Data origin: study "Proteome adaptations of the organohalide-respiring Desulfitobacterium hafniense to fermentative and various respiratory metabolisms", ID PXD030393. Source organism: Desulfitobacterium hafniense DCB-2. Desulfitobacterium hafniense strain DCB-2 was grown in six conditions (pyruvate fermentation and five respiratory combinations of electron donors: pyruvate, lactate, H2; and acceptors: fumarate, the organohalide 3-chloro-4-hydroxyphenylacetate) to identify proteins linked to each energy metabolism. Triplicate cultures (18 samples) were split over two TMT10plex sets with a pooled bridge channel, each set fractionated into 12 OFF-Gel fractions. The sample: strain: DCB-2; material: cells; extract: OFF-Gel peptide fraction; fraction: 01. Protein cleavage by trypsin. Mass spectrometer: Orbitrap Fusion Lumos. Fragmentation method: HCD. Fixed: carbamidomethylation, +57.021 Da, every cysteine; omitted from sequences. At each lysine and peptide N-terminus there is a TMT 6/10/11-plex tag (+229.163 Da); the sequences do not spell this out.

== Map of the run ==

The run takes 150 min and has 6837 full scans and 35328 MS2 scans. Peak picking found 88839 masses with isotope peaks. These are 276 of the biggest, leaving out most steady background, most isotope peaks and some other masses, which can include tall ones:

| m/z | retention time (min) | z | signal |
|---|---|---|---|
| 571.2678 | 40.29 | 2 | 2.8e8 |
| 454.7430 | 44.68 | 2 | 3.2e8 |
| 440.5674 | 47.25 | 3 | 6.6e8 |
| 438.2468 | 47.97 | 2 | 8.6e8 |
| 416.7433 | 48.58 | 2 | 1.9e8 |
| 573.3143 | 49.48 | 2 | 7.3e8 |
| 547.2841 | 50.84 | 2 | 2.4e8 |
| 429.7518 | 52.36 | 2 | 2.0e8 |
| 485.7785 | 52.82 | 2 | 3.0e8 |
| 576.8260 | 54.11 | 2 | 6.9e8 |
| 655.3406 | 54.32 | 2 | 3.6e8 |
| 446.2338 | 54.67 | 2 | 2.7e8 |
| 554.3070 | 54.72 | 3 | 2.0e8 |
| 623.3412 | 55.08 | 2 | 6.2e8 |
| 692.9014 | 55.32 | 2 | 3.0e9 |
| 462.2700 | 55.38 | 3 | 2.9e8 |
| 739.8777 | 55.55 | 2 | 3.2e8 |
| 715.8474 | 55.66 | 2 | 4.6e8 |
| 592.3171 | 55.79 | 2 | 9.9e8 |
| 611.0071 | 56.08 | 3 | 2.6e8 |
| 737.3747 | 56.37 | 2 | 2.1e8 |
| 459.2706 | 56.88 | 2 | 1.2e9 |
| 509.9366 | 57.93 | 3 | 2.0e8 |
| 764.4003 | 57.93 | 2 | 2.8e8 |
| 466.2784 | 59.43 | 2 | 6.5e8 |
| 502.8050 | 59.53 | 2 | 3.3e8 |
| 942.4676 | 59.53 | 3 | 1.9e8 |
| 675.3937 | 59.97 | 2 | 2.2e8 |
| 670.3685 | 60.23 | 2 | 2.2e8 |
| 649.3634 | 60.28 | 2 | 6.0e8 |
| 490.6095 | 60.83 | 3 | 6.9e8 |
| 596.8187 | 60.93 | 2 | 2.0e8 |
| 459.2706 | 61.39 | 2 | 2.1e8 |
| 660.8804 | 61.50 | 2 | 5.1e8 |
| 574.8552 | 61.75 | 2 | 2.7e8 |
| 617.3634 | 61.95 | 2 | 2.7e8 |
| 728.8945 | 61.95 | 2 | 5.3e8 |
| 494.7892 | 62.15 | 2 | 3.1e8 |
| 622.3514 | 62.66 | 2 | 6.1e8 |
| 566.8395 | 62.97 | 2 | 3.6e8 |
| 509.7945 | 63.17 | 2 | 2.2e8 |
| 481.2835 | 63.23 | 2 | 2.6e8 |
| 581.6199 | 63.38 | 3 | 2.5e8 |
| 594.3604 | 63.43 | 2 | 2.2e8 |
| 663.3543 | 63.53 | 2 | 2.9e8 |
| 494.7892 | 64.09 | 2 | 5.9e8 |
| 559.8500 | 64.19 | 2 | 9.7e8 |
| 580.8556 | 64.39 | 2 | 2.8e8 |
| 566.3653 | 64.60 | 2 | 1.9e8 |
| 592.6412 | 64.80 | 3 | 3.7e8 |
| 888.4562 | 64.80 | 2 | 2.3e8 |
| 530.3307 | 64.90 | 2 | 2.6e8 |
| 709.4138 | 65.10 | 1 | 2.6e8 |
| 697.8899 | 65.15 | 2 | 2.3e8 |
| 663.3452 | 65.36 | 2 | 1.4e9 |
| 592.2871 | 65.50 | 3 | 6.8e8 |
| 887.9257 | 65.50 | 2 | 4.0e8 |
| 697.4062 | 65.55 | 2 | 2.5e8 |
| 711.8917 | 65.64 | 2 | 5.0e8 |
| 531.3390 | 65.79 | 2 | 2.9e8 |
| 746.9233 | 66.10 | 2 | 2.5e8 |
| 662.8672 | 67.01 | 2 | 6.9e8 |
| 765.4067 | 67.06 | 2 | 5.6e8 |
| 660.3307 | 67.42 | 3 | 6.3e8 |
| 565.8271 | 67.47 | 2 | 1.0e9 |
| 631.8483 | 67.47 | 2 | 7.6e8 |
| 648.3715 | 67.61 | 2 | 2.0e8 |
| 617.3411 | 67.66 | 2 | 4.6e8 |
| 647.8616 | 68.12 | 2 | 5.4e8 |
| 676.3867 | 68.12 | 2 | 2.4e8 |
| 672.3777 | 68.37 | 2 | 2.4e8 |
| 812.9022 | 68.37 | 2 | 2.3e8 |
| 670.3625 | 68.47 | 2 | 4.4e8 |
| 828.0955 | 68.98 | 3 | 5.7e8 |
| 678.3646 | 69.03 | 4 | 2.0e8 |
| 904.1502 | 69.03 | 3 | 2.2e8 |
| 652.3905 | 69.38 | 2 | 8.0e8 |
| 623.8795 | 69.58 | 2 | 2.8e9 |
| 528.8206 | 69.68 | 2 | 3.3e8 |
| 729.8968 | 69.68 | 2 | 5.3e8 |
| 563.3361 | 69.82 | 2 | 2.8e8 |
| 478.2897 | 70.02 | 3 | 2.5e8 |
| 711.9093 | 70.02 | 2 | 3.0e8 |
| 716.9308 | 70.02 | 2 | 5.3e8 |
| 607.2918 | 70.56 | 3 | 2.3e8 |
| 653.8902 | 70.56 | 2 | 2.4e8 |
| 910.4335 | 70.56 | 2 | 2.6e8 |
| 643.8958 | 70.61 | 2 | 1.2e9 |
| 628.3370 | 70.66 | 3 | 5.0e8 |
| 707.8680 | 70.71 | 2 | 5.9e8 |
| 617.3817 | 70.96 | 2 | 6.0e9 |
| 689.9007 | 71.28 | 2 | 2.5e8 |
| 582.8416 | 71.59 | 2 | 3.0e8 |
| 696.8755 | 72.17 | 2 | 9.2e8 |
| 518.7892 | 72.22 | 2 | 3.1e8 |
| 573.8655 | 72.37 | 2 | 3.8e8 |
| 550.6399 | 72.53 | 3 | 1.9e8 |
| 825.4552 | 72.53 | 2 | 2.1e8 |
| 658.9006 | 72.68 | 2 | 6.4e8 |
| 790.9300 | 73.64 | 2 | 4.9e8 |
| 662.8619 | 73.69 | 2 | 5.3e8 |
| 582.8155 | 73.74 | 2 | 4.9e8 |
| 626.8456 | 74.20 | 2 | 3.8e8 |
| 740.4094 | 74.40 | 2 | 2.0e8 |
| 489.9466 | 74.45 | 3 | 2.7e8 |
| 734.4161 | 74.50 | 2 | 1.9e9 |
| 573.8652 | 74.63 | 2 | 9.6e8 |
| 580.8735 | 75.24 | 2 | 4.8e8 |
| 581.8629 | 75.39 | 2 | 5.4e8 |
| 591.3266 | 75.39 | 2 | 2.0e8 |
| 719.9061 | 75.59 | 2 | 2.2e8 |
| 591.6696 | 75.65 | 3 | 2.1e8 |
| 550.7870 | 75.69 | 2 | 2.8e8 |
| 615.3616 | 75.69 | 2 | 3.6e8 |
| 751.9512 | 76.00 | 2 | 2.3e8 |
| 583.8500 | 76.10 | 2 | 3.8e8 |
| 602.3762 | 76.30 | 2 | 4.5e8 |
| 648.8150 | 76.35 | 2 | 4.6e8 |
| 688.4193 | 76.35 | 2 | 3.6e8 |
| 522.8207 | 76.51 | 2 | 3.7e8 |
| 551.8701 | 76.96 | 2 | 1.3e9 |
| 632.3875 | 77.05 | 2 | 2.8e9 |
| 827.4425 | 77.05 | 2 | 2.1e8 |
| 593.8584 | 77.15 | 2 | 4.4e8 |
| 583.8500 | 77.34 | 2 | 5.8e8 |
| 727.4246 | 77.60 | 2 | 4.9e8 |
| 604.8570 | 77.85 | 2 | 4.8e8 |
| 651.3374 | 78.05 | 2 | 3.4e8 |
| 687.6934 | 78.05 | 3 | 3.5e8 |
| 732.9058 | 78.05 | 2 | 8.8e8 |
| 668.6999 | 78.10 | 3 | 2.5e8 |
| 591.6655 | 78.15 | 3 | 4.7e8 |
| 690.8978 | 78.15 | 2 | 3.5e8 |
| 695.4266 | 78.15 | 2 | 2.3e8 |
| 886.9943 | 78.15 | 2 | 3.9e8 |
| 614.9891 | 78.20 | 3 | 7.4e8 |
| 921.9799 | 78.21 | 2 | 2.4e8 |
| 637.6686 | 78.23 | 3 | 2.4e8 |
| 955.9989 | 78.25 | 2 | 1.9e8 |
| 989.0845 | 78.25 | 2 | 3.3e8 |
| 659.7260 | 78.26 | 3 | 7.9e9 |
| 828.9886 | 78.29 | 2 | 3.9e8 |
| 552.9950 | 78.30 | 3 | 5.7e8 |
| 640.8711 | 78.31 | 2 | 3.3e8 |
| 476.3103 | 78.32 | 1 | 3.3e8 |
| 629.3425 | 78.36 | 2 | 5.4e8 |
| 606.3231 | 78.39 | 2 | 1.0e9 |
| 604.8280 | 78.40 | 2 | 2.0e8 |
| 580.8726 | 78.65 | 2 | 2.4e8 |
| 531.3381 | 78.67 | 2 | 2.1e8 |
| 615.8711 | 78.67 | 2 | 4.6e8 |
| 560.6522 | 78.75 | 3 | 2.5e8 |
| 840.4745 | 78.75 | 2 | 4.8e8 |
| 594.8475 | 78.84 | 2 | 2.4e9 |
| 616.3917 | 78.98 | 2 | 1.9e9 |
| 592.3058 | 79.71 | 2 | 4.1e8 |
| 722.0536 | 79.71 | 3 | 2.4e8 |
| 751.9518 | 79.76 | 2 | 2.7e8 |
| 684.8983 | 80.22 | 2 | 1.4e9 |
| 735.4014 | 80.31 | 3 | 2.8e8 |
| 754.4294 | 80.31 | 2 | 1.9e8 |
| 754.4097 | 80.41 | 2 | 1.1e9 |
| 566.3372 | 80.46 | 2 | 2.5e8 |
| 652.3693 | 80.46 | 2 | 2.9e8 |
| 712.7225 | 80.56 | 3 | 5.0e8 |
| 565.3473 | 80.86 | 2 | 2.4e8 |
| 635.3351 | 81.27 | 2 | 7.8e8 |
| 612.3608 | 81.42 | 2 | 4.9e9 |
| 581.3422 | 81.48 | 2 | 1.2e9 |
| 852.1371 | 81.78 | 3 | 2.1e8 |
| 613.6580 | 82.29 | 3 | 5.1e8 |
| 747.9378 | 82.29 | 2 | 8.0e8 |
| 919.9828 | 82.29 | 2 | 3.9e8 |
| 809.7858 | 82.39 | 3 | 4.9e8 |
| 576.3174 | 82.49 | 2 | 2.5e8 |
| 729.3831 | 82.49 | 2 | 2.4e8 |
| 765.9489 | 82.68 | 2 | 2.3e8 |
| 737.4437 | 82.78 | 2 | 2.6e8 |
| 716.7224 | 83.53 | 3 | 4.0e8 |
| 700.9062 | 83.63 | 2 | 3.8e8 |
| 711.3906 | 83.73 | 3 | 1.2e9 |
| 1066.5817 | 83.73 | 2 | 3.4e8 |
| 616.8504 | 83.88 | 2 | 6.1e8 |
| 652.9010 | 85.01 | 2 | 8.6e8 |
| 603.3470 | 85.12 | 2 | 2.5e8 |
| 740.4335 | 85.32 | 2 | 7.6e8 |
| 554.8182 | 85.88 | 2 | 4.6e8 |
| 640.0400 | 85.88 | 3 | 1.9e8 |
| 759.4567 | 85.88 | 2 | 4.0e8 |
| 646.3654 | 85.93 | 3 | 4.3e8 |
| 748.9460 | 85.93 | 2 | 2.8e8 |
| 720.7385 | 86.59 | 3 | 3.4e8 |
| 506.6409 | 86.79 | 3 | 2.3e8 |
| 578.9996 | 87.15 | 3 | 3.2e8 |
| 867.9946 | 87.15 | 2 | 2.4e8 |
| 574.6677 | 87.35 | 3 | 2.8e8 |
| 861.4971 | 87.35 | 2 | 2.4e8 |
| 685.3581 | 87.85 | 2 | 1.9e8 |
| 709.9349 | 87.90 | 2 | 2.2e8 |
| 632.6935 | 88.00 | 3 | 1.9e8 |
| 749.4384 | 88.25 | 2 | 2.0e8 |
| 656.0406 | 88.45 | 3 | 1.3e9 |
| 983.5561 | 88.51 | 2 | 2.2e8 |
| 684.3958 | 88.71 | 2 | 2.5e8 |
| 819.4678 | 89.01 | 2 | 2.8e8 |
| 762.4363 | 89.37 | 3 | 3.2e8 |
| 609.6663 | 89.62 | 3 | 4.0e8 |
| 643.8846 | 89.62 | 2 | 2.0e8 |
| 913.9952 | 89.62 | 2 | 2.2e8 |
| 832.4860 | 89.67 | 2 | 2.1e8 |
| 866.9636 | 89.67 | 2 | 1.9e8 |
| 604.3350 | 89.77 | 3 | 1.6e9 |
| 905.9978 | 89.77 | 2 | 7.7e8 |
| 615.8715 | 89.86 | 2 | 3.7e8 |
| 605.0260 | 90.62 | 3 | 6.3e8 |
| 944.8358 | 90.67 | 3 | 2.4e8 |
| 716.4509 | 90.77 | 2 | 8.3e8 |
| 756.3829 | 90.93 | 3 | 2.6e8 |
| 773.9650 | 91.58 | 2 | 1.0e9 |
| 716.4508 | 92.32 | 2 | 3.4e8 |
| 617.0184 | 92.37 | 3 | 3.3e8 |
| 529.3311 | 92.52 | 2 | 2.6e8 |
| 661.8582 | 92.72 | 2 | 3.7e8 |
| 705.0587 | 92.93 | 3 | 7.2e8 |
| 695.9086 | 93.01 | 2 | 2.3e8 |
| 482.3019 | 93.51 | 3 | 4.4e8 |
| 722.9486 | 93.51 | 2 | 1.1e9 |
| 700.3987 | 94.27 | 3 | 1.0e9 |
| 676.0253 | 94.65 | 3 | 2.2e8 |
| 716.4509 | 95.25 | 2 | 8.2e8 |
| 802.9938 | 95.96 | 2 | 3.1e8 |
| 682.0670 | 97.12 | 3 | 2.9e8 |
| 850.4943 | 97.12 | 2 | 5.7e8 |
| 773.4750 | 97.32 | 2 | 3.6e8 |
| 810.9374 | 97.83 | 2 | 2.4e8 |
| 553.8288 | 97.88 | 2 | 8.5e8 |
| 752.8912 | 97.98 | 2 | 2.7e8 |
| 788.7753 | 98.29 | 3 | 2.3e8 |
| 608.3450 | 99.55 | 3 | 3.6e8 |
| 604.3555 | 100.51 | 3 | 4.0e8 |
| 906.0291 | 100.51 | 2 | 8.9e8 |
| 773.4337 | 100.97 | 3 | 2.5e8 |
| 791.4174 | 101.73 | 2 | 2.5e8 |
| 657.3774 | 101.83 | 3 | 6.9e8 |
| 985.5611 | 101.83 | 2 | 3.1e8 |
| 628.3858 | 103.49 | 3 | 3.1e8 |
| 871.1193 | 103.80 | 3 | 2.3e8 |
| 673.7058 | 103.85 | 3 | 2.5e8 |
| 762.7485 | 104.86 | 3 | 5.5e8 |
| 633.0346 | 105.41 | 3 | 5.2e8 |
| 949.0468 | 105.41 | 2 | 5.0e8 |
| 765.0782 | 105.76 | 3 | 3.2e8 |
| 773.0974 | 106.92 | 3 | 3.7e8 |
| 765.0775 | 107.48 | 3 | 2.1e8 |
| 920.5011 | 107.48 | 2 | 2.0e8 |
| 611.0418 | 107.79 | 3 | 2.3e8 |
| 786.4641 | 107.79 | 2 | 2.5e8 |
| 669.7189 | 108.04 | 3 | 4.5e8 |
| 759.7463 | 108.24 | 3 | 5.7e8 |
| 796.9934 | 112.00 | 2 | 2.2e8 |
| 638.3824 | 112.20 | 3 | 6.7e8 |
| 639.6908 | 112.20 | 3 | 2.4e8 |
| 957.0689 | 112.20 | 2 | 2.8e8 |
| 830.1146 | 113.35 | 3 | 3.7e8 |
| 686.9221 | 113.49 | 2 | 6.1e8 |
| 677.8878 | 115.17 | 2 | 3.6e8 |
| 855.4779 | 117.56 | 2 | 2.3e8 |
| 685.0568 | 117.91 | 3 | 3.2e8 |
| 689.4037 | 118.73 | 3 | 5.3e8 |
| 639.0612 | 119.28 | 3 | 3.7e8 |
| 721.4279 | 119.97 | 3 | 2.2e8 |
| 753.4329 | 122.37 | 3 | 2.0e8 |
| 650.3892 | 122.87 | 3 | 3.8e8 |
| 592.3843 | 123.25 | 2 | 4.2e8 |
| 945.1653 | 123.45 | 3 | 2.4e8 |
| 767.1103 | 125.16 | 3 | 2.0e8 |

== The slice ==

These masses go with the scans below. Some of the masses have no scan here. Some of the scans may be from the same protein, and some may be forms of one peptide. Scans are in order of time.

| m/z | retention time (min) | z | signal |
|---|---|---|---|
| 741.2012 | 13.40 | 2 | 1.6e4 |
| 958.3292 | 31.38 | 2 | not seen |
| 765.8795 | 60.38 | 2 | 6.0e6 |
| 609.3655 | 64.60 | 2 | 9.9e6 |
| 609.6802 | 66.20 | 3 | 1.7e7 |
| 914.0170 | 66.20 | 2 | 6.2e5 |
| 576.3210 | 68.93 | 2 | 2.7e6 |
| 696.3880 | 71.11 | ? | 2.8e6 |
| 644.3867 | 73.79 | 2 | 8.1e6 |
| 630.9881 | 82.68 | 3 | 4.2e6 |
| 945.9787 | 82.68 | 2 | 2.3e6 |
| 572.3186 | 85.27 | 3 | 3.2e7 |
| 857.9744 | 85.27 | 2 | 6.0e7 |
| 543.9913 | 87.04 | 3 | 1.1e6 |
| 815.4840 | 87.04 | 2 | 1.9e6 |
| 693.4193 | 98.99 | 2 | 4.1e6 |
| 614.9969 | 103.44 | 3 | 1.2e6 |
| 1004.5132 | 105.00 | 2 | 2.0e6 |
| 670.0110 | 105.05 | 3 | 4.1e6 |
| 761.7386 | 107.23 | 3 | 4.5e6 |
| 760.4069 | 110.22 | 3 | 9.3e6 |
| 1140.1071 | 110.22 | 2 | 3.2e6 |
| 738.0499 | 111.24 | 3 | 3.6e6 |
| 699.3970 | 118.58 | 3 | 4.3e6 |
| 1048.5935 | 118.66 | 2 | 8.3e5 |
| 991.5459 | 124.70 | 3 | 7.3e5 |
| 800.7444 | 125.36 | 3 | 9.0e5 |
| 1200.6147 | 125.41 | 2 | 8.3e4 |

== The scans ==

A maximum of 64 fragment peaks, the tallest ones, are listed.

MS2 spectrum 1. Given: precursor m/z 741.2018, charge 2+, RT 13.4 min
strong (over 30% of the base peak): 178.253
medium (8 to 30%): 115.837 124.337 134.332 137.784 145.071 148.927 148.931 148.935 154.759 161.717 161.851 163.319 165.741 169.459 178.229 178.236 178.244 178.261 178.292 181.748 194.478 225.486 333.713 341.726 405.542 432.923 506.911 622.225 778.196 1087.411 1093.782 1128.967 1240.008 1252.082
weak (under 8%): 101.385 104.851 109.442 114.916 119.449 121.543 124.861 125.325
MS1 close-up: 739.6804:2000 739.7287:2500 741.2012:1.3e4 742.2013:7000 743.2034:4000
Interpretation: no confident match

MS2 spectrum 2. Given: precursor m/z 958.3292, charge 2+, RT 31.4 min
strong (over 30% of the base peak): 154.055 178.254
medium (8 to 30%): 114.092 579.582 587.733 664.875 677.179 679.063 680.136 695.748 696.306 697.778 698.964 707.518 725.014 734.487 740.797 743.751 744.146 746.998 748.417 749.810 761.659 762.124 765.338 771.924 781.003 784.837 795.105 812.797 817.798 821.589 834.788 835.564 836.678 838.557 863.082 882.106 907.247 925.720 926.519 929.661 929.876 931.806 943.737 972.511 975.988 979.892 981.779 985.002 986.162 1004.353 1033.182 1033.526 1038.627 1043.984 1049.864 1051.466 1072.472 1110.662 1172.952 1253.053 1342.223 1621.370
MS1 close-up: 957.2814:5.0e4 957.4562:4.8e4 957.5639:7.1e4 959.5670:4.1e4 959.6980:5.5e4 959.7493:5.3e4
Interpretation: unidentified

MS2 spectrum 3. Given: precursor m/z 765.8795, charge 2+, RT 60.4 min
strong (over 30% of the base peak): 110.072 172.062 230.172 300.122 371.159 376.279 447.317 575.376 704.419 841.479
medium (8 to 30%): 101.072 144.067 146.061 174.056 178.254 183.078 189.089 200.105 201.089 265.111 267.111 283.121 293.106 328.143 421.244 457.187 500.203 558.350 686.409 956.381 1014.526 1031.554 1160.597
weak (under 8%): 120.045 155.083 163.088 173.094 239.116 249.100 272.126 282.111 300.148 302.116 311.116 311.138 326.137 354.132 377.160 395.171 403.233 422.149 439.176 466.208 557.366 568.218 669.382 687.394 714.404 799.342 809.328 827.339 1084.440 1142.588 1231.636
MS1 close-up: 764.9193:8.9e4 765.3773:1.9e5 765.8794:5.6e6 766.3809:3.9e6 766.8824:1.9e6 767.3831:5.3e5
Interpretation: none found

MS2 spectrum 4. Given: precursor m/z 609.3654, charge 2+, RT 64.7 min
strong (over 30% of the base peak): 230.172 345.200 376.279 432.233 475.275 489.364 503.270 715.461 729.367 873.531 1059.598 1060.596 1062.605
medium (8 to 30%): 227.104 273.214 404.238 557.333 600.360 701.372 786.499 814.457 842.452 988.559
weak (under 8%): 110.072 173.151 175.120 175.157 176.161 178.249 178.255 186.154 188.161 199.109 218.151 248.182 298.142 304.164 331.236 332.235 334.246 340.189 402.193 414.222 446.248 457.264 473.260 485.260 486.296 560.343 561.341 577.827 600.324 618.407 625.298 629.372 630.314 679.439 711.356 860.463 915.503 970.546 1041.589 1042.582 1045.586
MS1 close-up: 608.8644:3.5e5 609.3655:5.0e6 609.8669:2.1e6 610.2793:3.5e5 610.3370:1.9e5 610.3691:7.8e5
Interpretation: DSAPEIK
Match probability: 99%
Source protein: PF06940 domain protein (Dhaf_2589, B8FVA7)
Peak annotations: 715.461 [y4]; 230.172 [tag ion]; 503.270 [b3]; 432.233 [b2]; 729.367 [b5]; 345.200 [b1]; 376.279 [y1]; 475.275 [a3]; 489.364 [y2]; 873.531 [y6]; 404.238 [a2]; 842.452 [b6]; 786.499 [y5]; 227.104 [int PE]; 701.372 [a5]; 600.360 [p-H2O^2+]; 814.457 [a6]; 600.324 [b4]; 340.189 [int PEI]; 618.407 [y3]; 485.260 [b3-H2O]; 199.109 [int PE-CO]; 414.222 [b2-H2O]; 711.356 [b5-H2O]; 298.142 [int APE]

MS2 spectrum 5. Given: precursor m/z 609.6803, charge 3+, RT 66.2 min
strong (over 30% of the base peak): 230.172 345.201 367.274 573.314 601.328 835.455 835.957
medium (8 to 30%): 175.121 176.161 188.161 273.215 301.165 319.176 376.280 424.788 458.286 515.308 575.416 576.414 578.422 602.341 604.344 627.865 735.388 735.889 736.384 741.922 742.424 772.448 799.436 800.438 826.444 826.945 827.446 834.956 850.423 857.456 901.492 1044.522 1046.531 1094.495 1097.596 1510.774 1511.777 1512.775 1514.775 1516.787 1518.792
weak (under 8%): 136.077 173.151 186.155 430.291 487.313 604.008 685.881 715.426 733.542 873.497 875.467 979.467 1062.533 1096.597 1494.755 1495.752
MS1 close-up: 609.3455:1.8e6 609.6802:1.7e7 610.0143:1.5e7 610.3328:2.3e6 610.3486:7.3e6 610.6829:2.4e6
Interpretation: DLDYNEDKK
Match probability: 99%
Source protein: Accessory gene regulator B (Dhaf_0915, B8FY91)
Peak annotations: 230.172 [tag ion]; 573.314 [b3]; 345.201 [b1]; 367.274 [y2^2+]; 1094.495 [b7]; 627.865 [y6^2+]; 376.280 [y1]; 602.341 [int EDK]; 736.384 [b4]; 742.424 [y8^2+ isotope]; 458.286 [b2]; 741.922 [y8^2+]; 850.423 [b5]; 604.344 [p-NH3^3+ isotope]; 424.788 [y3^2+]; 979.467 [b6]; 430.291 [a2]; 136.077 [Imm-Y]; 733.542 [y2]; 604.008 [p-NH3^3+]

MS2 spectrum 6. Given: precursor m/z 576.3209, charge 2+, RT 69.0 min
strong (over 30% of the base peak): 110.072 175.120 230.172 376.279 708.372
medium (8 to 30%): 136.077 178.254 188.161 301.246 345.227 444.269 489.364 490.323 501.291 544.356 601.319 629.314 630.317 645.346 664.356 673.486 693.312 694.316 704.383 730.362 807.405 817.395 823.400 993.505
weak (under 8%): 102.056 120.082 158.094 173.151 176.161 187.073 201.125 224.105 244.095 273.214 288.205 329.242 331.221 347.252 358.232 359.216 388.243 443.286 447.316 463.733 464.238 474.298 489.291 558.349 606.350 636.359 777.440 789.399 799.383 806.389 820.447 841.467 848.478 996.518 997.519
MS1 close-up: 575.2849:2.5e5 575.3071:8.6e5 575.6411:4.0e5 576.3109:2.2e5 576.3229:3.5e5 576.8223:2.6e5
Interpretation: EAVYDGLR
Match probability: 50%
Source protein: AMP-dependent synthetase and ligase (Dhaf_0315, B8G0W3), if the peptide is right
Peak annotations: 230.172 [tag ion]; 175.120 [y1]; 136.077 [Imm-Y]; 345.227 [y3]; 704.383 [y6-H2O]; 102.056 [Imm-E]; 359.216 [b1]; 158.094 [y1-NH3]; 331.221 [a1]; 789.399 [b5-H2O]; 288.205 [y2]

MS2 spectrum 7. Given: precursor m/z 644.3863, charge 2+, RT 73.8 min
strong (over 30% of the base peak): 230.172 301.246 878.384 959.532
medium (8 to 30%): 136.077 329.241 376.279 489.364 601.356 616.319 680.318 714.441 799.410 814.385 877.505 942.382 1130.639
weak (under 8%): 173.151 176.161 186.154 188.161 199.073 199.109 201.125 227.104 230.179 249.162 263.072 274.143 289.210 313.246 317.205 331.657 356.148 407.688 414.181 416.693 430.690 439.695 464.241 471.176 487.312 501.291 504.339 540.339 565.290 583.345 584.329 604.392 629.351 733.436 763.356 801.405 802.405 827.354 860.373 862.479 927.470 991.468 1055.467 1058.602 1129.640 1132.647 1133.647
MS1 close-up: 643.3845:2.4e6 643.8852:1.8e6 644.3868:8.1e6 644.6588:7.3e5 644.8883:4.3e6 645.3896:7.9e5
Interpretation: VPEEDLK
Match probability: 99%
Source protein: Type I restriction enzyme endonuclease subunit (Dhaf_3955, B8FSI0)
Peak annotations: 230.172 [tag ion]; 959.532 [y6]; 301.246 [a1]; 329.241 [b1]; 489.364 [y2]; 376.279 [y1]; 799.410 [b5]; 733.436 [y4]; 471.176 [int PEED]; 862.479 [y5]; 604.392 [y3]; 356.148 [int PEE]

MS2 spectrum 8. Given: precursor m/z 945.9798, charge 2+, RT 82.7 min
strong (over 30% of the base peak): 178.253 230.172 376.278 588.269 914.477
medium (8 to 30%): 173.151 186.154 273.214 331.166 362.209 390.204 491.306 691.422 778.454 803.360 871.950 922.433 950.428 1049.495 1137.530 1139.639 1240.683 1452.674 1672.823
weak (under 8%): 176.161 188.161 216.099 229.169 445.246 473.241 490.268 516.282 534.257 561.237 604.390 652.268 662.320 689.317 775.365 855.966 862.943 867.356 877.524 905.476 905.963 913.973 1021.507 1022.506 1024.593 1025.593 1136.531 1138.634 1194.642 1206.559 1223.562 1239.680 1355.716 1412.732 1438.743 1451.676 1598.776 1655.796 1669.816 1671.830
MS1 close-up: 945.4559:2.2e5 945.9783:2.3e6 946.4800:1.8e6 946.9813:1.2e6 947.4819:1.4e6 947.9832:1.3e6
Interpretation: CM(+15.99)DTNFVSSIDK
Match probability: 99%
Source protein: Uncharacterized protein (Dhaf_3640, B8FQX0)
Peak annotations: 230.172 [tag ion]; 376.278 [y1]; 588.269 [b3-CH4SO]; 390.204 [b1]; 803.360 [b5-CH4SO]; 778.454 [y5]; 362.209 [a1]; 950.428 [b6-CH4SO]; 491.306 [y2]; 691.422 [y4]; 1049.495 [b7-CH4SO]; 1240.683 [y9 isotope]; 1139.639 [y8 isotope]; 877.524 [y6]; 604.390 [y3]; 1138.634 [y8]; 1239.680 [y9]; 867.356 [b5]; 1136.531 [b8-CH4SO]; 473.241 [b2-CH4SO]; 689.317 [b4-CH4SO]; 1024.593 [y7]; 1223.562 [b9-CH4SO]; 652.268 [b3]; 1451.676 [b11-CH4SO]; 913.973 [p-CH4SO^2+]

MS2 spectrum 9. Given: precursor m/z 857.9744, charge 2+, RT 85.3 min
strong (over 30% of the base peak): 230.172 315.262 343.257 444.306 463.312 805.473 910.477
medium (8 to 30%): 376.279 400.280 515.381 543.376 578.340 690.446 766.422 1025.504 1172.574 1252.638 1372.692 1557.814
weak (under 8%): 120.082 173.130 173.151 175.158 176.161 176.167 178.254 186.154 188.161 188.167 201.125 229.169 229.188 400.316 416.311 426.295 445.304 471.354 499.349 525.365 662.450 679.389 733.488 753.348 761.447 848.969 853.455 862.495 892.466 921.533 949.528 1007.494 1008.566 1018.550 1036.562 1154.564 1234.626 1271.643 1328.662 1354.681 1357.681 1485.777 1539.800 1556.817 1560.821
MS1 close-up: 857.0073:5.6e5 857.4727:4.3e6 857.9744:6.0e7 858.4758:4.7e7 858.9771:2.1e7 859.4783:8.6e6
Interpretation: ITVFDGSSTDSK
Match probability: 99%
Source protein: Cephalosporin hydroxylase (Dhaf_4184, B8FTV0)
Peak annotations: 230.172 [tag ion]; 463.312 [y2]; 444.306 [b2]; 910.477 [y7]; 343.257 [b1]; 805.473 [b5]; 315.262 [a1]; 543.376 [b3]; 1172.574 [y9]; 376.279 [y1]; 1025.504 [y8]; 1372.692 [y11]; 515.381 [a3]; 1252.638 [b10]; 690.446 [b4]; 766.422 [y5]; 578.340 [y3]; 426.295 [b2-H2O]; 679.389 [y4]; 1271.643 [y10]; 525.365 [b3-H2O]; 862.495 [b6]; 949.528 [b7]; 853.455 [y6]; 416.311 [a2]; 662.450 [a4]; 921.533 [a7]; 892.466 [y7-H2O]; 173.130 [int TV-CO]; 848.969 [p-H2O^2+]; 201.125 [int TV]; 1036.562 [b8]; 1154.564 [y9-H2O]; 1007.494 [y8-H2O]; 1354.681 [y11-H2O]; 1234.626 [b10-H2O]; 120.082 [Imm-F]; 1018.550 [b8-H2O]; 445.304 [y2-H2O]; 1008.566 [a8]

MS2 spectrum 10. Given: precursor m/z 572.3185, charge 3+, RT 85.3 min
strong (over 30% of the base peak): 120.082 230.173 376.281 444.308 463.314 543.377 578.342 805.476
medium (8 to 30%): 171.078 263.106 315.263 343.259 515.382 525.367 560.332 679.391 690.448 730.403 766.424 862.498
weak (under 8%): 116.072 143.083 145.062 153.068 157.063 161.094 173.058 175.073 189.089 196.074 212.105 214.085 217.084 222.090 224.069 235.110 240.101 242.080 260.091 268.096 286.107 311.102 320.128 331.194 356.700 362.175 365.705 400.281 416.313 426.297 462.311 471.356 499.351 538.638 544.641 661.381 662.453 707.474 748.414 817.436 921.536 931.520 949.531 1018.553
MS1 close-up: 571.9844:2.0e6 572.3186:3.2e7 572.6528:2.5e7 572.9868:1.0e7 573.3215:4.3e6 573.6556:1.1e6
The same neutral mass as scan 9, in a different charge state and at about the same time. Recurring here: that scan's b5, b6, b7, y1, y2, y3, y4 and y5.
Interpretation: ITVFDGSSTDSK
Match probability: 99%
Source protein: Cephalosporin hydroxylase (Dhaf_4184, B8FTV0)
Peak annotations: 463.314 [y2]; 543.377 [b3]; 578.342 [y3]; 444.308 [b2]; 120.082 [Imm-F]; 376.281 [y1]; 230.173 [tag ion]; 805.476 [b5]; 690.448 [b4]; 679.391 [y4]; 263.106 [int FD]; 343.259 [b1]; 862.498 [b6]; 515.382 [a3]; 525.367 [b3-H2O]; 171.078 [int ST-H2O]; 315.263 [a1]; 766.424 [y5]; 560.332 [y3-H2O]; 426.297 [b2-H2O]; 931.520 [b7-H2O]; 949.531 [b7]; 189.089 [int ST]; 921.536 [a7]; 242.080 [int DGS-H2O]; 173.058 [int DG]; 217.084 [int TD]; 161.094 [int ST-CO]; 662.453 [a4]; 145.062 [int GS]; 1018.553 [b8-H2O]; 661.381 [y4-H2O]; 157.063 [int SS-H2O]; 320.128 [int FDG]; 331.194 [y4-H2O^2+]; 416.313 [a2]; 235.110 [int FD-CO]; 362.175 [int VFD]; 748.414 [y5-H2O]; 175.073 [int SS]; 260.091 [int DGS]

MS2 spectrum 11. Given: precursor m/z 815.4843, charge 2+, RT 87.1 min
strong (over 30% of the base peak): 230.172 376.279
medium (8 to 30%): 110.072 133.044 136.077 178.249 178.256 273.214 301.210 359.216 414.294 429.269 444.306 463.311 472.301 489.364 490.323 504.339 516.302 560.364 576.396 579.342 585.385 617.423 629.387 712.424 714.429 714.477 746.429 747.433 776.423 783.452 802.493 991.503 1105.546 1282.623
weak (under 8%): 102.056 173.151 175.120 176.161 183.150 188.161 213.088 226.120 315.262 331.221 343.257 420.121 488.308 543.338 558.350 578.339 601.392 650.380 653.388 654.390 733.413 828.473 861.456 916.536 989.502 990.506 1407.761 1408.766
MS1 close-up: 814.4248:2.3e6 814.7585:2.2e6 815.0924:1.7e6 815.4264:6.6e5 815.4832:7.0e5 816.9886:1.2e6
Interpretation: ELIENPTDIK
Match probability: 99%
Source protein: Type I restriction enzyme endonuclease subunit (Dhaf_3955, B8FSI0)
Peak annotations: 230.172 [tag ion]; 376.279 [y1]; 359.216 [b1]; 472.301 [b2]; 489.364 [y2]; 714.429 [b4]; 585.385 [b3]; 444.306 [a2]; 802.493 [y5]; 331.221 [a1]; 828.473 [b5]; 102.056 [Imm-E]; 916.536 [y6]

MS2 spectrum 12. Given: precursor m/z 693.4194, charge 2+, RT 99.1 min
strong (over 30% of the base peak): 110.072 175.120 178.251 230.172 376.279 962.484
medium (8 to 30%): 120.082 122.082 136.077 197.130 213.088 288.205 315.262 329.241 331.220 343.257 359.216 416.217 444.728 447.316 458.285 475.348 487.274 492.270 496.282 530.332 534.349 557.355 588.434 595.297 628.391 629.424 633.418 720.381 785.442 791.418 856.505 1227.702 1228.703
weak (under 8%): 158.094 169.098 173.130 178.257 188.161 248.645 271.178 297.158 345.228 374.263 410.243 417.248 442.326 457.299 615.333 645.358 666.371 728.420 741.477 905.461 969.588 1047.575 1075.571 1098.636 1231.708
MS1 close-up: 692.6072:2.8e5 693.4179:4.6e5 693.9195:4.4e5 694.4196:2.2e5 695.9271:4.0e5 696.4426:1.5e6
Interpretation: EVVAIDIELR
Match probability: 99%
Source protein: Cephalosporin hydroxylase (Dhaf_4184, B8FTV0)
Peak annotations: 230.172 [tag ion]; 175.120 [y1]; 288.205 [y2]; 856.505 [b6]; 359.216 [b1]; 530.332 [y4]; 458.285 [b2]; 628.391 [b4]; 331.220 [a1]; 557.355 [b3]; 969.588 [b7]; 158.094 [y1-NH3]; 417.248 [y3]; 271.178 [y2-NH3]; 645.358 [y5]; 1098.636 [b8]; 741.477 [b5]

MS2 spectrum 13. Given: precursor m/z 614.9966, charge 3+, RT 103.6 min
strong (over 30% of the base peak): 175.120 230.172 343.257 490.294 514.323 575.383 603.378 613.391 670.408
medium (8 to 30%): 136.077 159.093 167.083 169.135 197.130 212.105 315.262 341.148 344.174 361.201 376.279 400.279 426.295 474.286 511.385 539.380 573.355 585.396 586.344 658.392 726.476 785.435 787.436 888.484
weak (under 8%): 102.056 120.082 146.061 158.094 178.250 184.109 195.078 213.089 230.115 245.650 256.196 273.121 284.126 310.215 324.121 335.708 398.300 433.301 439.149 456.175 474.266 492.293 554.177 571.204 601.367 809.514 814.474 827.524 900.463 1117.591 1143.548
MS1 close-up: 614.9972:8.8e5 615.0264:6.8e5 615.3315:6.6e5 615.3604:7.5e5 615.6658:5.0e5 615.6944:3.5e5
Interpretation: no reliable match

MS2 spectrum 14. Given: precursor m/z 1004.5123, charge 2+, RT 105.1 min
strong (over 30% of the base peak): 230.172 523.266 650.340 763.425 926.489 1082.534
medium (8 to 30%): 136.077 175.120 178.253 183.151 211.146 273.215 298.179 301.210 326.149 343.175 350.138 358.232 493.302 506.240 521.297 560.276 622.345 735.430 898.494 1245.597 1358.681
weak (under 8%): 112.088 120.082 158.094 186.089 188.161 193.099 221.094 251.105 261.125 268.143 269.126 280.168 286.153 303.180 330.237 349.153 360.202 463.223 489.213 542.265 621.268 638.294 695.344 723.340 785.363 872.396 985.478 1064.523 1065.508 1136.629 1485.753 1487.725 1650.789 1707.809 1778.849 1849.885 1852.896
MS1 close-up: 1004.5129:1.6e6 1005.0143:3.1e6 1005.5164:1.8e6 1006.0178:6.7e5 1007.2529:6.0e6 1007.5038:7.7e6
Interpretation: AGYELYPLSFDYGQR
Match probability: 99%
Source protein: 7-cyano-7-deazaguanine synthase (queC, B8G1I4) (or a close relative)
Peak annotations: 523.266 [y4]; 650.340 [b4]; 763.425 [b5]; 230.172 [tag ion]; 926.489 [b6]; 1082.534 [y9]; 622.345 [a4]; 493.302 [a3]; 521.297 [b3]; 175.120 [y1]; 358.232 [b2]; 898.494 [a6]; 136.077 [Imm-Y]; 735.430 [a5]; 273.215 [a1]; 1245.597 [y10]; 301.210 [b1]; 560.276 [int PLSFD]; 506.240 [y4-NH3]; 1358.681 [y11]; 350.138 [int GYE]; 183.151 [int PL-CO]; 298.179 [int PLS]; 211.146 [int PL]; 343.175 [y3-NH3]; 872.396 [y7]; 158.094 [y1-NH3]; 1065.508 [y9-NH3]; 286.153 [y2-NH3]; 360.202 [y3]; 1487.725 [y12]; 280.168 [int PLS-H2O]; 638.294 [y5]; 1707.809 [y14]; 621.268 [y5-NH3]; 186.089 [int GQ]; 221.094 [int GY]; 463.223 [int GYEL]; 349.153 [int YGQ]; 723.340 [int PLSFDY]; 1485.753 [b11]; 985.478 [y8]; 330.237 [a2]; 1064.523 [y9-H2O]; 261.125 [int YP]; 112.088 [Imm-R-NH3]; 1136.629 [b8]; 120.082 [Imm-F]; 193.099 [int GY-CO]; 303.180 [y2]; 785.363 [y6]; 1650.789 [y13]

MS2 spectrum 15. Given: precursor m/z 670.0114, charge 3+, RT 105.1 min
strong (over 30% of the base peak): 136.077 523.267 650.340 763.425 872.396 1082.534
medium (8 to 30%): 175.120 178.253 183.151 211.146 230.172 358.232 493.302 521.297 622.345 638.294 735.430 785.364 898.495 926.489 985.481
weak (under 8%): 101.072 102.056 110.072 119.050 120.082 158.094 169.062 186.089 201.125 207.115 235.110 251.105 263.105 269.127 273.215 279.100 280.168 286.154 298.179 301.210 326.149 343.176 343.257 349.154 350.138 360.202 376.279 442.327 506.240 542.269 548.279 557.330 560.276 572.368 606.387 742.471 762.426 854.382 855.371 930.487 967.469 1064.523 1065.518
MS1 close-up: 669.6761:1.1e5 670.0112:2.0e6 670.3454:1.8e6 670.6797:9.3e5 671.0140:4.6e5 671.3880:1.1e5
Same neutral mass as scan 14, at another charge and at about the same time. Recurring here: scan 14's y1, y3, y4, y5, y6, y7, y8 and y9.
Interpretation: AGYELYPLSFDYGQR
Match probability: 99%
Source protein: 7-cyano-7-deazaguanine synthase (queC, B8G1I4) (or a close relative)
Peak annotations: 650.340 [b4]; 136.077 [Imm-Y]; 763.425 [b5]; 523.267 [y4]; 872.396 [y7]; 1082.534 [y9]; 183.151 [int PL-CO]; 622.345 [a4]; 521.297 [b3]; 985.481 [y8]; 735.430 [a5]; 926.489 [b6]; 230.172 [tag ion]; 175.120 [y1]; 493.302 [a3]; 785.364 [y6]; 358.232 [b2]; 898.495 [a6]; 211.146 [int PL]; 638.294 [y5]; 301.210 [b1]; 120.082 [Imm-F]; 506.240 [y4-NH3]; 350.138 [int GYE]; 207.115 [int SF-CO]; 360.202 [y3]; 298.179 [int PLS]; 280.168 [int PLS-H2O]; 560.276 [int PLSFD]; 186.089 [int GQ]; 286.154 [y2-NH3]; 273.215 [a1]; 343.176 [y3-NH3]; 1065.518 [y9-NH3]; 102.056 [Imm-E]; 158.094 [y1-NH3]; 201.125 [int LS]; 251.105 [int DY-CO]; 349.154 [int YGQ]; 1064.523 [y9-H2O]; 263.105 [int FD]; 235.110 [int SF]; 855.371 [y7-NH3]; 101.072 [Imm-Q]; 279.100 [int DY]; 967.469 [y8-H2O]; 854.382 [y7-H2O]

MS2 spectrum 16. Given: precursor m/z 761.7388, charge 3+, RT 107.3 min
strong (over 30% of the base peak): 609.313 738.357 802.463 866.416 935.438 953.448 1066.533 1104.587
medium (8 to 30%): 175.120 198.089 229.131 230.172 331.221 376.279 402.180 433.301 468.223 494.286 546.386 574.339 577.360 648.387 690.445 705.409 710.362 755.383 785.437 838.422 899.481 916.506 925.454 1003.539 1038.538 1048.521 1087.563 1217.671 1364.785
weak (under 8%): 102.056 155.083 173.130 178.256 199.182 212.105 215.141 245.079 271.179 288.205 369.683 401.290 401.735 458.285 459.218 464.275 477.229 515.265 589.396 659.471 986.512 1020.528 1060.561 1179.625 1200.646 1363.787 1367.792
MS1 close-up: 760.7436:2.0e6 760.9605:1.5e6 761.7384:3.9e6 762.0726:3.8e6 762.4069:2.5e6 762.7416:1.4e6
Interpretation: TYDEQSLITSNPGGW(+3.99)LLR
Match probability: 90%
Source protein: Cephalosporin hydroxylase (Dhaf_4184, B8FTV0)
Peak annotations: 802.463 [y7]; 953.448 [b6]; 935.438 [b6-H2O]; 609.313 [b3]; 1104.587 [y10]; 738.357 [b4]; 866.416 [b5]; 1066.533 [b7]; 1003.539 [y9]; 230.172 [tag ion]; 175.120 [y1]; 705.409 [y6]; 1217.671 [y11]; 916.506 [y8]; 1048.521 [b7-H2O]; 925.454 [a6]; 402.180 [int PGGW(+3.99)]; 494.286 [b2]; 1038.538 [a7]; 574.339 [y4-NH3]; 1087.563 [y10-NH3]; 838.422 [a5]; 710.362 [a4]; 648.387 [y5]; 331.221 [b1]; 785.437 [y7-NH3]; 899.481 [y8-NH3]; 401.735 [y7^2+]; 515.265 [int PGGW(+3.99)L]; 401.290 [y3]; 215.141 [int IT]; 1179.625 [b8]; 288.205 [y2]; 986.512 [y9-NH3]; 1200.646 [y11-NH3]; 102.056 [Imm-E]; 155.083 [int PG]; 245.079 [int DE]; 271.179 [y2-NH3]; 212.105 [int NP]

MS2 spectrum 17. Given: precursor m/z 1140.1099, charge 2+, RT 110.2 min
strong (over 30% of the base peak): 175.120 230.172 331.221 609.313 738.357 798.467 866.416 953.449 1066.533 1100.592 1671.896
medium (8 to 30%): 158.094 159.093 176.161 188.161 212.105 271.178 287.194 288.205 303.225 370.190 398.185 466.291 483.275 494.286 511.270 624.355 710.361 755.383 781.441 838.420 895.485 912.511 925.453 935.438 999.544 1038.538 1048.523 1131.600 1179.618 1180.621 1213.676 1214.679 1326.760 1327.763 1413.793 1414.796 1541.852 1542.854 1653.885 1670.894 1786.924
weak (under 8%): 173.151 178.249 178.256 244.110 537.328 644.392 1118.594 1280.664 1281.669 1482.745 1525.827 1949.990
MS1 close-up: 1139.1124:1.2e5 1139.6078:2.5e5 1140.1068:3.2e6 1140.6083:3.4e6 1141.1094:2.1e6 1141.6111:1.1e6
Against scan 16, the neutral mass is about 3.99 Da lighter. The peaks in common include scan 16's b3, b4, b5, b6, b7, b8, y1 and y2. Moved by the same mass: scan 16's y5 to 644.392, y7 to 798.467, y8 to 912.511, y9 to 999.544, y10 to 1100.592.
Interpretation: TYDEQSLITSNPGGWLLR
Match probability: 99%
Source protein: Cephalosporin hydroxylase (Dhaf_4184, B8FTV0)
Peak annotations: 609.313 [b3]; 230.172 [tag ion]; 953.449 [b6]; 175.120 [y1]; 798.467 [y7]; 331.221 [b1]; 1066.533 [b7]; 866.416 [b5]; 738.357 [b4]; 1100.592 [y10]; 1414.796 [y13 isotope]; 398.185 [int PGGW]; 303.225 [a1]; 1214.679 [y11 isotope]; 1180.621 [b8 isotope]; 1213.676 [y11]; 1179.618 [b8]; 935.438 [b6-H2O]; 511.270 [int PGGWL]; 999.544 [y9]; 781.441 [y7-NH3]; 1327.763 [y12 isotope]; 1048.523 [b7-H2O]; 1038.538 [a7]; 1413.793 [y13]; 494.286 [b2]; 710.361 [a4]; 212.105 [int NP]; 838.420 [a5]; 1670.894 [y15]; 466.291 [a2]; 925.453 [a6]; 159.093 [Imm-W]; 912.511 [y8]; 895.485 [y8-NH3]; 1326.760 [y12]; 1131.600 [p-NH3^2+]; 271.178 [y2-NH3]; 1541.852 [y14]; 1653.885 [y15-NH3]; 158.094 [y1-NH3]; 624.355 [int PGGWLL]; 288.205 [y2]; 1281.669 [b9 isotope]; 244.110 [int GW]; 644.392 [y5]; 1280.664 [b9]

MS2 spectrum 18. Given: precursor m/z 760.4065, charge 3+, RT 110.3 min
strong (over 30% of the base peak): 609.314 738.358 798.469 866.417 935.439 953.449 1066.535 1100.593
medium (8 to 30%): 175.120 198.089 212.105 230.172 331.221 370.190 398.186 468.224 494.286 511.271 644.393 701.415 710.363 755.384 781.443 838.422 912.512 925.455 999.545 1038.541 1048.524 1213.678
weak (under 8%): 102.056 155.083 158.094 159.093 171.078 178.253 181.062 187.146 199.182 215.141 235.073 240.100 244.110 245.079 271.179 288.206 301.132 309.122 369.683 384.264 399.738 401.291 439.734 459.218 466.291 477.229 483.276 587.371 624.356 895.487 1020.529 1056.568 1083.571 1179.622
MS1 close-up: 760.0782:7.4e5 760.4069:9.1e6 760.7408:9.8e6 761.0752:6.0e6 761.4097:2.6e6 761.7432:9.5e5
The same neutral mass as scan 17, in a different charge state and at about the same time. Shared peaks include that scan's y1, y2, y5, y7, y8, y9, y10 and y11.
Interpretation: TYDEQSLITSNPGGWLLR
Match probability: 99%
Source protein: Cephalosporin hydroxylase (Dhaf_4184, B8FTV0)
Peak annotations: 798.469 [y7]; 953.449 [b6]; 609.314 [b3]; 935.439 [b6-H2O]; 738.358 [b4]; 1100.593 [y10]; 866.417 [b5]; 1066.535 [b7]; 999.545 [y9]; 175.120 [y1]; 701.415 [y6]; 1213.678 [y11]; 912.512 [y8]; 925.455 [a6]; 494.286 [b2]; 1048.524 [b7-H2O]; 1038.541 [a7]; 398.186 [int PGGW]; 511.271 [int PGGWL]; 838.422 [a5]; 331.221 [b1]; 230.172 [tag ion]; 644.393 [y5]; 710.363 [a4]; 212.105 [int NP]; 781.443 [y7-NH3]; 401.291 [y3]; 159.093 [Imm-W]; 288.206 [y2]; 215.141 [int IT]; 1179.622 [b8]; 895.487 [y8-NH3]; 399.738 [y7^2+]; 102.056 [Imm-E]; 1083.571 [y10-NH3]; 301.132 [int GGW]; 271.179 [y2-NH3]; 624.356 [int PGGWLL]; 244.110 [int GW]; 158.094 [y1-NH3]; 245.079 [int DE]; 587.371 [y4]; 384.264 [y3-NH3]; 155.083 [int PG]; 466.291 [a2]; 187.146 [int IT-CO]

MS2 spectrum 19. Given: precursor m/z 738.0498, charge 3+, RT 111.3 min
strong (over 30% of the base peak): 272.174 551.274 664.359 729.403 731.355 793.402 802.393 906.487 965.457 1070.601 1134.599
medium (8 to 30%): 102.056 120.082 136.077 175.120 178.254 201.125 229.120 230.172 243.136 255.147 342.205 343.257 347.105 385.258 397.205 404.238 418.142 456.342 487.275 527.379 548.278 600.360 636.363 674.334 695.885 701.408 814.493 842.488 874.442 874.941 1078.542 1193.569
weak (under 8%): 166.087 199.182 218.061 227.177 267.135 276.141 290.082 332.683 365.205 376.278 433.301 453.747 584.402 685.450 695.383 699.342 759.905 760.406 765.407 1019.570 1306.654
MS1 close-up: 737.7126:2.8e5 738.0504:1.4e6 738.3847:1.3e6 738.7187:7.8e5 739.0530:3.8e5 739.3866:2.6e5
Interpretation: SSM(+15.99)LELLDIYAGCEIPR
Match probability: 99%
Source protein: Cephalosporin hydroxylase (Dhaf_4184, B8FTV0)
Peak annotations: 793.402 [b5]; 965.457 [y8]; 731.355 [y6]; 802.393 [y7]; 1134.599 [b8]; 551.274 [b3]; 906.487 [b6]; 272.174 [y2]; 1070.601 [b8-CH4SO]; 664.359 [b4]; 729.403 [b5-CH4SO]; 1193.569 [y10]; 136.077 [Imm-Y]; 255.147 [y2-NH3]; 230.172 [tag ion]; 1078.542 [y9]; 175.120 [y1]; 842.488 [b6-CH4SO]; 385.258 [y3]; 347.105 [int GCE]; 342.205 [int LLD]; 201.125 [int LD-CO]; 102.056 [Imm-E]; 404.238 [b2]; 600.360 [b4-CH4SO]; 487.275 [b3-CH4SO]; 418.142 [int AGCE]; 636.363 [a4]; 674.334 [y5]; 229.120 [int LD]; 243.136 [int LE]; 1306.654 [y11]; 1019.570 [b7]; 765.407 [a5]; 290.082 [int CE]; 218.061 [int GC]; 199.182 [int LL-CO]; 227.177 [int LL]

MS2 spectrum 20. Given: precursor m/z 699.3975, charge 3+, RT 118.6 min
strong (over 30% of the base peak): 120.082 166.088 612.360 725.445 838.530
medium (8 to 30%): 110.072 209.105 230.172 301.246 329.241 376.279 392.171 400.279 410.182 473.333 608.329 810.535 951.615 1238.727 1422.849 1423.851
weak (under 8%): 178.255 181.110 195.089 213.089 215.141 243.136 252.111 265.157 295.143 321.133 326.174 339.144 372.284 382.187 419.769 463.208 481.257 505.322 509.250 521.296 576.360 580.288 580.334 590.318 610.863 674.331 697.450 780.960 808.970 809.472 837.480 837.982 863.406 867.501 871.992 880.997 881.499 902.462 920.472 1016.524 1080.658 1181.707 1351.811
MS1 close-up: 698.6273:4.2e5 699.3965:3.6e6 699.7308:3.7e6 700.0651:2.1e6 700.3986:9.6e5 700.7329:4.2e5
Interpretation: VAPDLIIETGIAHGGSAVF
Match probability: 99%
Source protein: Cephalosporin hydroxylase (Dhaf_4184, B8FTV0)
Peak annotations: 725.445 [b5]; 612.360 [b4]; 838.530 [b6]; 120.082 [Imm-F]; 166.088 [y1]; 400.279 [b2]; 230.172 [tag ion]; 110.072 [Imm-H]; 329.241 [b1]; 951.615 [b7]; 209.105 [int AH]; 1423.851 [b12 isotope]; 301.246 [a1]; 810.535 [a6]; 1422.849 [b12]; 1238.727 [b10]; 871.992 [b16-H2O^2+]; 697.450 [a5]; 1351.811 [b11]; 243.136 [int IE]; 195.089 [int HG]; 1080.658 [b8]; 837.982 [b15^2+ isotope]; 674.331 [y7]; 881.499 [b16^2+ isotope]; 326.174 [int PDL]; 181.110 [int AH-CO]; 213.089 [int PD]; 215.141 [int IE-CO]; 837.480 [b15^2+]; 880.997 [b16^2+]; 265.157 [y2]; 1016.524 [y11]; 809.472 [b14^2+ isotope]; 339.144 [int HGGS]; 808.970 [b14^2+]; 372.284 [a2]; 252.111 [int HGG]; 1181.707 [b9]

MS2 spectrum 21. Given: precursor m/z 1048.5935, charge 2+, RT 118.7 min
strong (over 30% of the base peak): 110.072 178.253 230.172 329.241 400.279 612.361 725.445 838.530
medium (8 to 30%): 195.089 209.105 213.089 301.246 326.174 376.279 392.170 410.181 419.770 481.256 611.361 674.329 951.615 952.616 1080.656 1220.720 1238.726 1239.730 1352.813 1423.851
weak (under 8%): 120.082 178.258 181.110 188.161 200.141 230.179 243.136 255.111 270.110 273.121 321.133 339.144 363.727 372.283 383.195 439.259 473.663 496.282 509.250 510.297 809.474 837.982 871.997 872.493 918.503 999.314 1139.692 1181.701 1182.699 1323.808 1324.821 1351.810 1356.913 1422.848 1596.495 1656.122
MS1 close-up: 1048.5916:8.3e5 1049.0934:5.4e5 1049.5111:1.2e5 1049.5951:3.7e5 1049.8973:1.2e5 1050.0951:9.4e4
Same neutral mass as scan 20, in a different charge state and at about the same time. Shared peaks include that scan's b6, b7, b8, b9, b10, b11, b12 and y7.
Interpretation: VAPDLIIETGIAHGGSAVF
Match probability: 99%
Source protein: Cephalosporin hydroxylase (Dhaf_4184, B8FTV0)
Peak annotations: 230.172 [tag ion]; 838.530 [b6]; 612.361 [b4]; 725.445 [b5]; 329.241 [b1]; 110.072 [Imm-H]; 400.279 [b2]; 301.246 [a1]; 1239.730 [b10 isotope]; 952.616 [b7 isotope]; 1080.656 [b8]; 326.174 [int PDL]; 1238.726 [b10]; 951.615 [b7]; 195.089 [int HG]; 209.105 [int AH]; 674.329 [y7]; 1352.813 [b11 isotope]; 213.089 [int PD]; 1220.720 [b10-H2O]; 339.144 [int HGGS]; 439.259 [int PDLI]; 1422.848 [b12]; 1351.810 [b11]; 1182.699 [b9 isotope]; 372.283 [a2]; 872.493 [b16-H2O^2+ isotope]; 273.121 [int GGSA]; 243.136 [int IE]; 181.110 [int AH-CO]; 1324.821 [a11 isotope]; 1181.701 [b9]; 871.997 [b16-H2O^2+]; 1323.808 [a11]; 120.082 [Imm-F]

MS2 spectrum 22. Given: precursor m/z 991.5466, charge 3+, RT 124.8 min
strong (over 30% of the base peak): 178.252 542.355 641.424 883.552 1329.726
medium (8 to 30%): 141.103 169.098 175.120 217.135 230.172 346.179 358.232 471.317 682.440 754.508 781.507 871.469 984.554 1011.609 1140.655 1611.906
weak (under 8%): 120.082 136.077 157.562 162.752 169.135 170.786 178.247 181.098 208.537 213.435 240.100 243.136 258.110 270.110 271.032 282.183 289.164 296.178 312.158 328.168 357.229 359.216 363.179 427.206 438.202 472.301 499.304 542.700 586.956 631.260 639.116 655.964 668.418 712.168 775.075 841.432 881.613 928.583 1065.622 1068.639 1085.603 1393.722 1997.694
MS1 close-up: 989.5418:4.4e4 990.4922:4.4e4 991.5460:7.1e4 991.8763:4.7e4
Interpretation: QIAVLEQEGTPALPFTIEQIVSM(+15.99)GR
Match probability: 90%
Source protein: ABC transporter related (Dhaf_3252, B8G1L8)
Peak annotations: 641.424 [b4]; 1329.726 [y12-CH4SO]; 542.355 [b3]; 883.552 [b6]; 754.508 [b5]; 230.172 [tag ion]; 358.232 [b1]; 471.317 [b2]; 346.179 [int PFT]; 984.554 [y9-CH4SO]; 1011.609 [b7]; 871.469 [y8-CH4SO]; 1140.655 [b8]; 175.120 [y1]; 328.168 [int PFT-H2O]; 1393.722 [y12]; 1085.603 [y10-CH4SO]; 120.082 [Imm-F]; 282.183 [int PAL]

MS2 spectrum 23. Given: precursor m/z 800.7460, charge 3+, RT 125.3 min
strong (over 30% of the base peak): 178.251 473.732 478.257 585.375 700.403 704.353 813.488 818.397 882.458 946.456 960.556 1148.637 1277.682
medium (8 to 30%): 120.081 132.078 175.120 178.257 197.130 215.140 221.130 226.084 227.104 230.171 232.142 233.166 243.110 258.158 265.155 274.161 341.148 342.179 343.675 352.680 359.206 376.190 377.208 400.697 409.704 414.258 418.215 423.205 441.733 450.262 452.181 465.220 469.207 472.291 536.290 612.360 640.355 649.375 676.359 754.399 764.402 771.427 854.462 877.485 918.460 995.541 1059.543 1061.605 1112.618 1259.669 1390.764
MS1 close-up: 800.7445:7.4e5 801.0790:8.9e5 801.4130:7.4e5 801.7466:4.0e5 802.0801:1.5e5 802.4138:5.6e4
Interpretation: M(+15.99)TPENQIESTFIDILTM(+15.99)R
Match probability: 99%
Source protein: Type I restriction enzyme endonuclease subunit (Dhaf_3955, B8FSI0)
Peak annotations: 946.456 [b6]; 478.257 [b2]; 704.353 [b4]; 585.375 [y5-CH4SO]; 813.488 [y7-CH4SO]; 700.403 [y6-CH4SO]; 1277.682 [y11-CH4SO]; 960.556 [y8-CH4SO]; 882.458 [b6-CH4SO]; 1148.637 [y10-CH4SO]; 818.397 [b5]; 120.081 [Imm-F]; 754.399 [b5-CH4SO]; 175.120 [y1]; 414.258 [b2-CH4SO]; 472.291 [y4-CH4SO]; 640.355 [b4-CH4SO]; 1061.605 [y9-CH4SO]; 359.206 [y3-CH4SO]; 377.208 [b1]; 649.375 [y5]; 764.402 [y6]; 230.171 [tag ion]; 877.485 [y7]; 918.460 [a6]; 1059.543 [b7]; 536.290 [y4]; 341.148 [int PEN]; 376.190 [int FID]; 676.359 [a4]; 450.262 [a2]; 423.205 [y3]; 258.158 [y2-CH4SO]; 1390.764 [y12-CH4SO]; 469.207 [int PENQ]; 995.541 [b7-CH4SO]

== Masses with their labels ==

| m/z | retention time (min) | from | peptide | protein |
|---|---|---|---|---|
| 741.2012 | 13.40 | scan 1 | unlabelled | - |
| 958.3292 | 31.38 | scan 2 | unlabelled | - |
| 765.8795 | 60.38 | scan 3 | unlabelled | - |
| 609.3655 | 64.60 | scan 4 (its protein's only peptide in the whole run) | DSAPEIK | PF06940 domain protein (B8FVA7) (rests on one peptide) |
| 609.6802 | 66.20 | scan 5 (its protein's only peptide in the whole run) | DLDYNEDKK | Accessory gene regulator B (B8FY91) (rests on one peptide) |
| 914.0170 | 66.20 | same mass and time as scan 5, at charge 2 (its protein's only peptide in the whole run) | DLDYNEDKK | Accessory gene regulator B (B8FY91) (rests on one peptide) |
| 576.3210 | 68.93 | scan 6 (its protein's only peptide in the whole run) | EAVYDGLR (uncertain) | AMP-dependent synthetase and ligase (B8G0W3), if the peptide is right (rests on one peptide) |
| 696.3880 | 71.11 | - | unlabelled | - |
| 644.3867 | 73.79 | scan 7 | VPEEDLK | Type I restriction enzyme endonuclease subunit (B8FSI0) |
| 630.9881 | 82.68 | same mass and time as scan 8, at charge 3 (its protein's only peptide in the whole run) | CM(+15.99)DTNFVSSIDK | Uncharacterized protein (B8FQX0) (rests on one peptide) |
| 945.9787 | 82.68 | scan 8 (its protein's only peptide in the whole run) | CM(+15.99)DTNFVSSIDK | Uncharacterized protein (B8FQX0) (rests on one peptide) |
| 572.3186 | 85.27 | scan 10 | ITVFDGSSTDSK | Cephalosporin hydroxylase (B8FTV0) |
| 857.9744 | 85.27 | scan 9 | ITVFDGSSTDSK | Cephalosporin hydroxylase (B8FTV0) |
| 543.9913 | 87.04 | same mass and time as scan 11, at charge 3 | ELIENPTDIK | Type I restriction enzyme endonuclease subunit (B8FSI0) |
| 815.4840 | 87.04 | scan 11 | ELIENPTDIK | Type I restriction enzyme endonuclease subunit (B8FSI0) |
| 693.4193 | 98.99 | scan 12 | EVVAIDIELR | Cephalosporin hydroxylase (B8FTV0) |
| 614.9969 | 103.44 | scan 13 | unlabelled | - |
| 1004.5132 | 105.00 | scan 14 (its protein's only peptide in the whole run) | AGYELYPLSFDYGQR | queC (or a close relative) (rests on one peptide) |
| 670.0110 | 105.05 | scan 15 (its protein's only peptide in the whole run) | AGYELYPLSFDYGQR | queC (or a close relative) (rests on one peptide) |
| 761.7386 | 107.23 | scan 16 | TYDEQSLITSNPGGW(+3.99)LLR | Cephalosporin hydroxylase (B8FTV0) |
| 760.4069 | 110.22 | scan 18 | TYDEQSLITSNPGGWLLR | Cephalosporin hydroxylase (B8FTV0) |
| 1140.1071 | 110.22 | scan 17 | TYDEQSLITSNPGGWLLR | Cephalosporin hydroxylase (B8FTV0) |
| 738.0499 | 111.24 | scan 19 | SSM(+15.99)LELLDIYAGCEIPR | Cephalosporin hydroxylase (B8FTV0) |
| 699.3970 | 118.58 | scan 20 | VAPDLIIETGIAHGGSAVF | Cephalosporin hydroxylase (B8FTV0) |
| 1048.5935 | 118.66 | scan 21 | VAPDLIIETGIAHGGSAVF | Cephalosporin hydroxylase (B8FTV0) |
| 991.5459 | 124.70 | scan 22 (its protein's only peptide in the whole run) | QIAVLEQEGTPALPFTIEQIVSM(+15.99)GR | ABC transporter related (B8G1L8) (rests on one peptide) |
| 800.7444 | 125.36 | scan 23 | M(+15.99)TPENQIESTFIDILTM(+15.99)R | Type I restriction enzyme endonuclease subunit (B8FSI0) |
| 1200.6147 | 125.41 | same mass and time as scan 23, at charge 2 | M(+15.99)TPENQIESTFIDILTM(+15.99)R | Type I restriction enzyme endonuclease subunit (B8FSI0) |

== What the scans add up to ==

- Scans 7, 11 and 23: 3 peptides of Type I restriction enzyme endonuclease subunit (Dhaf_3955, B8FSI0). These scans cover residues 1-18, 786-795 and 956-962 of its 1042 residues.
- Scans 9, 10, 12, 16, 17, 18, 19, 20 and 21: 5 peptides of Cephalosporin hydroxylase (Dhaf_4184, B8FTV0). These scans cover residues 69-87, 89-115, 131-142 and 231-248 of its 250 residues.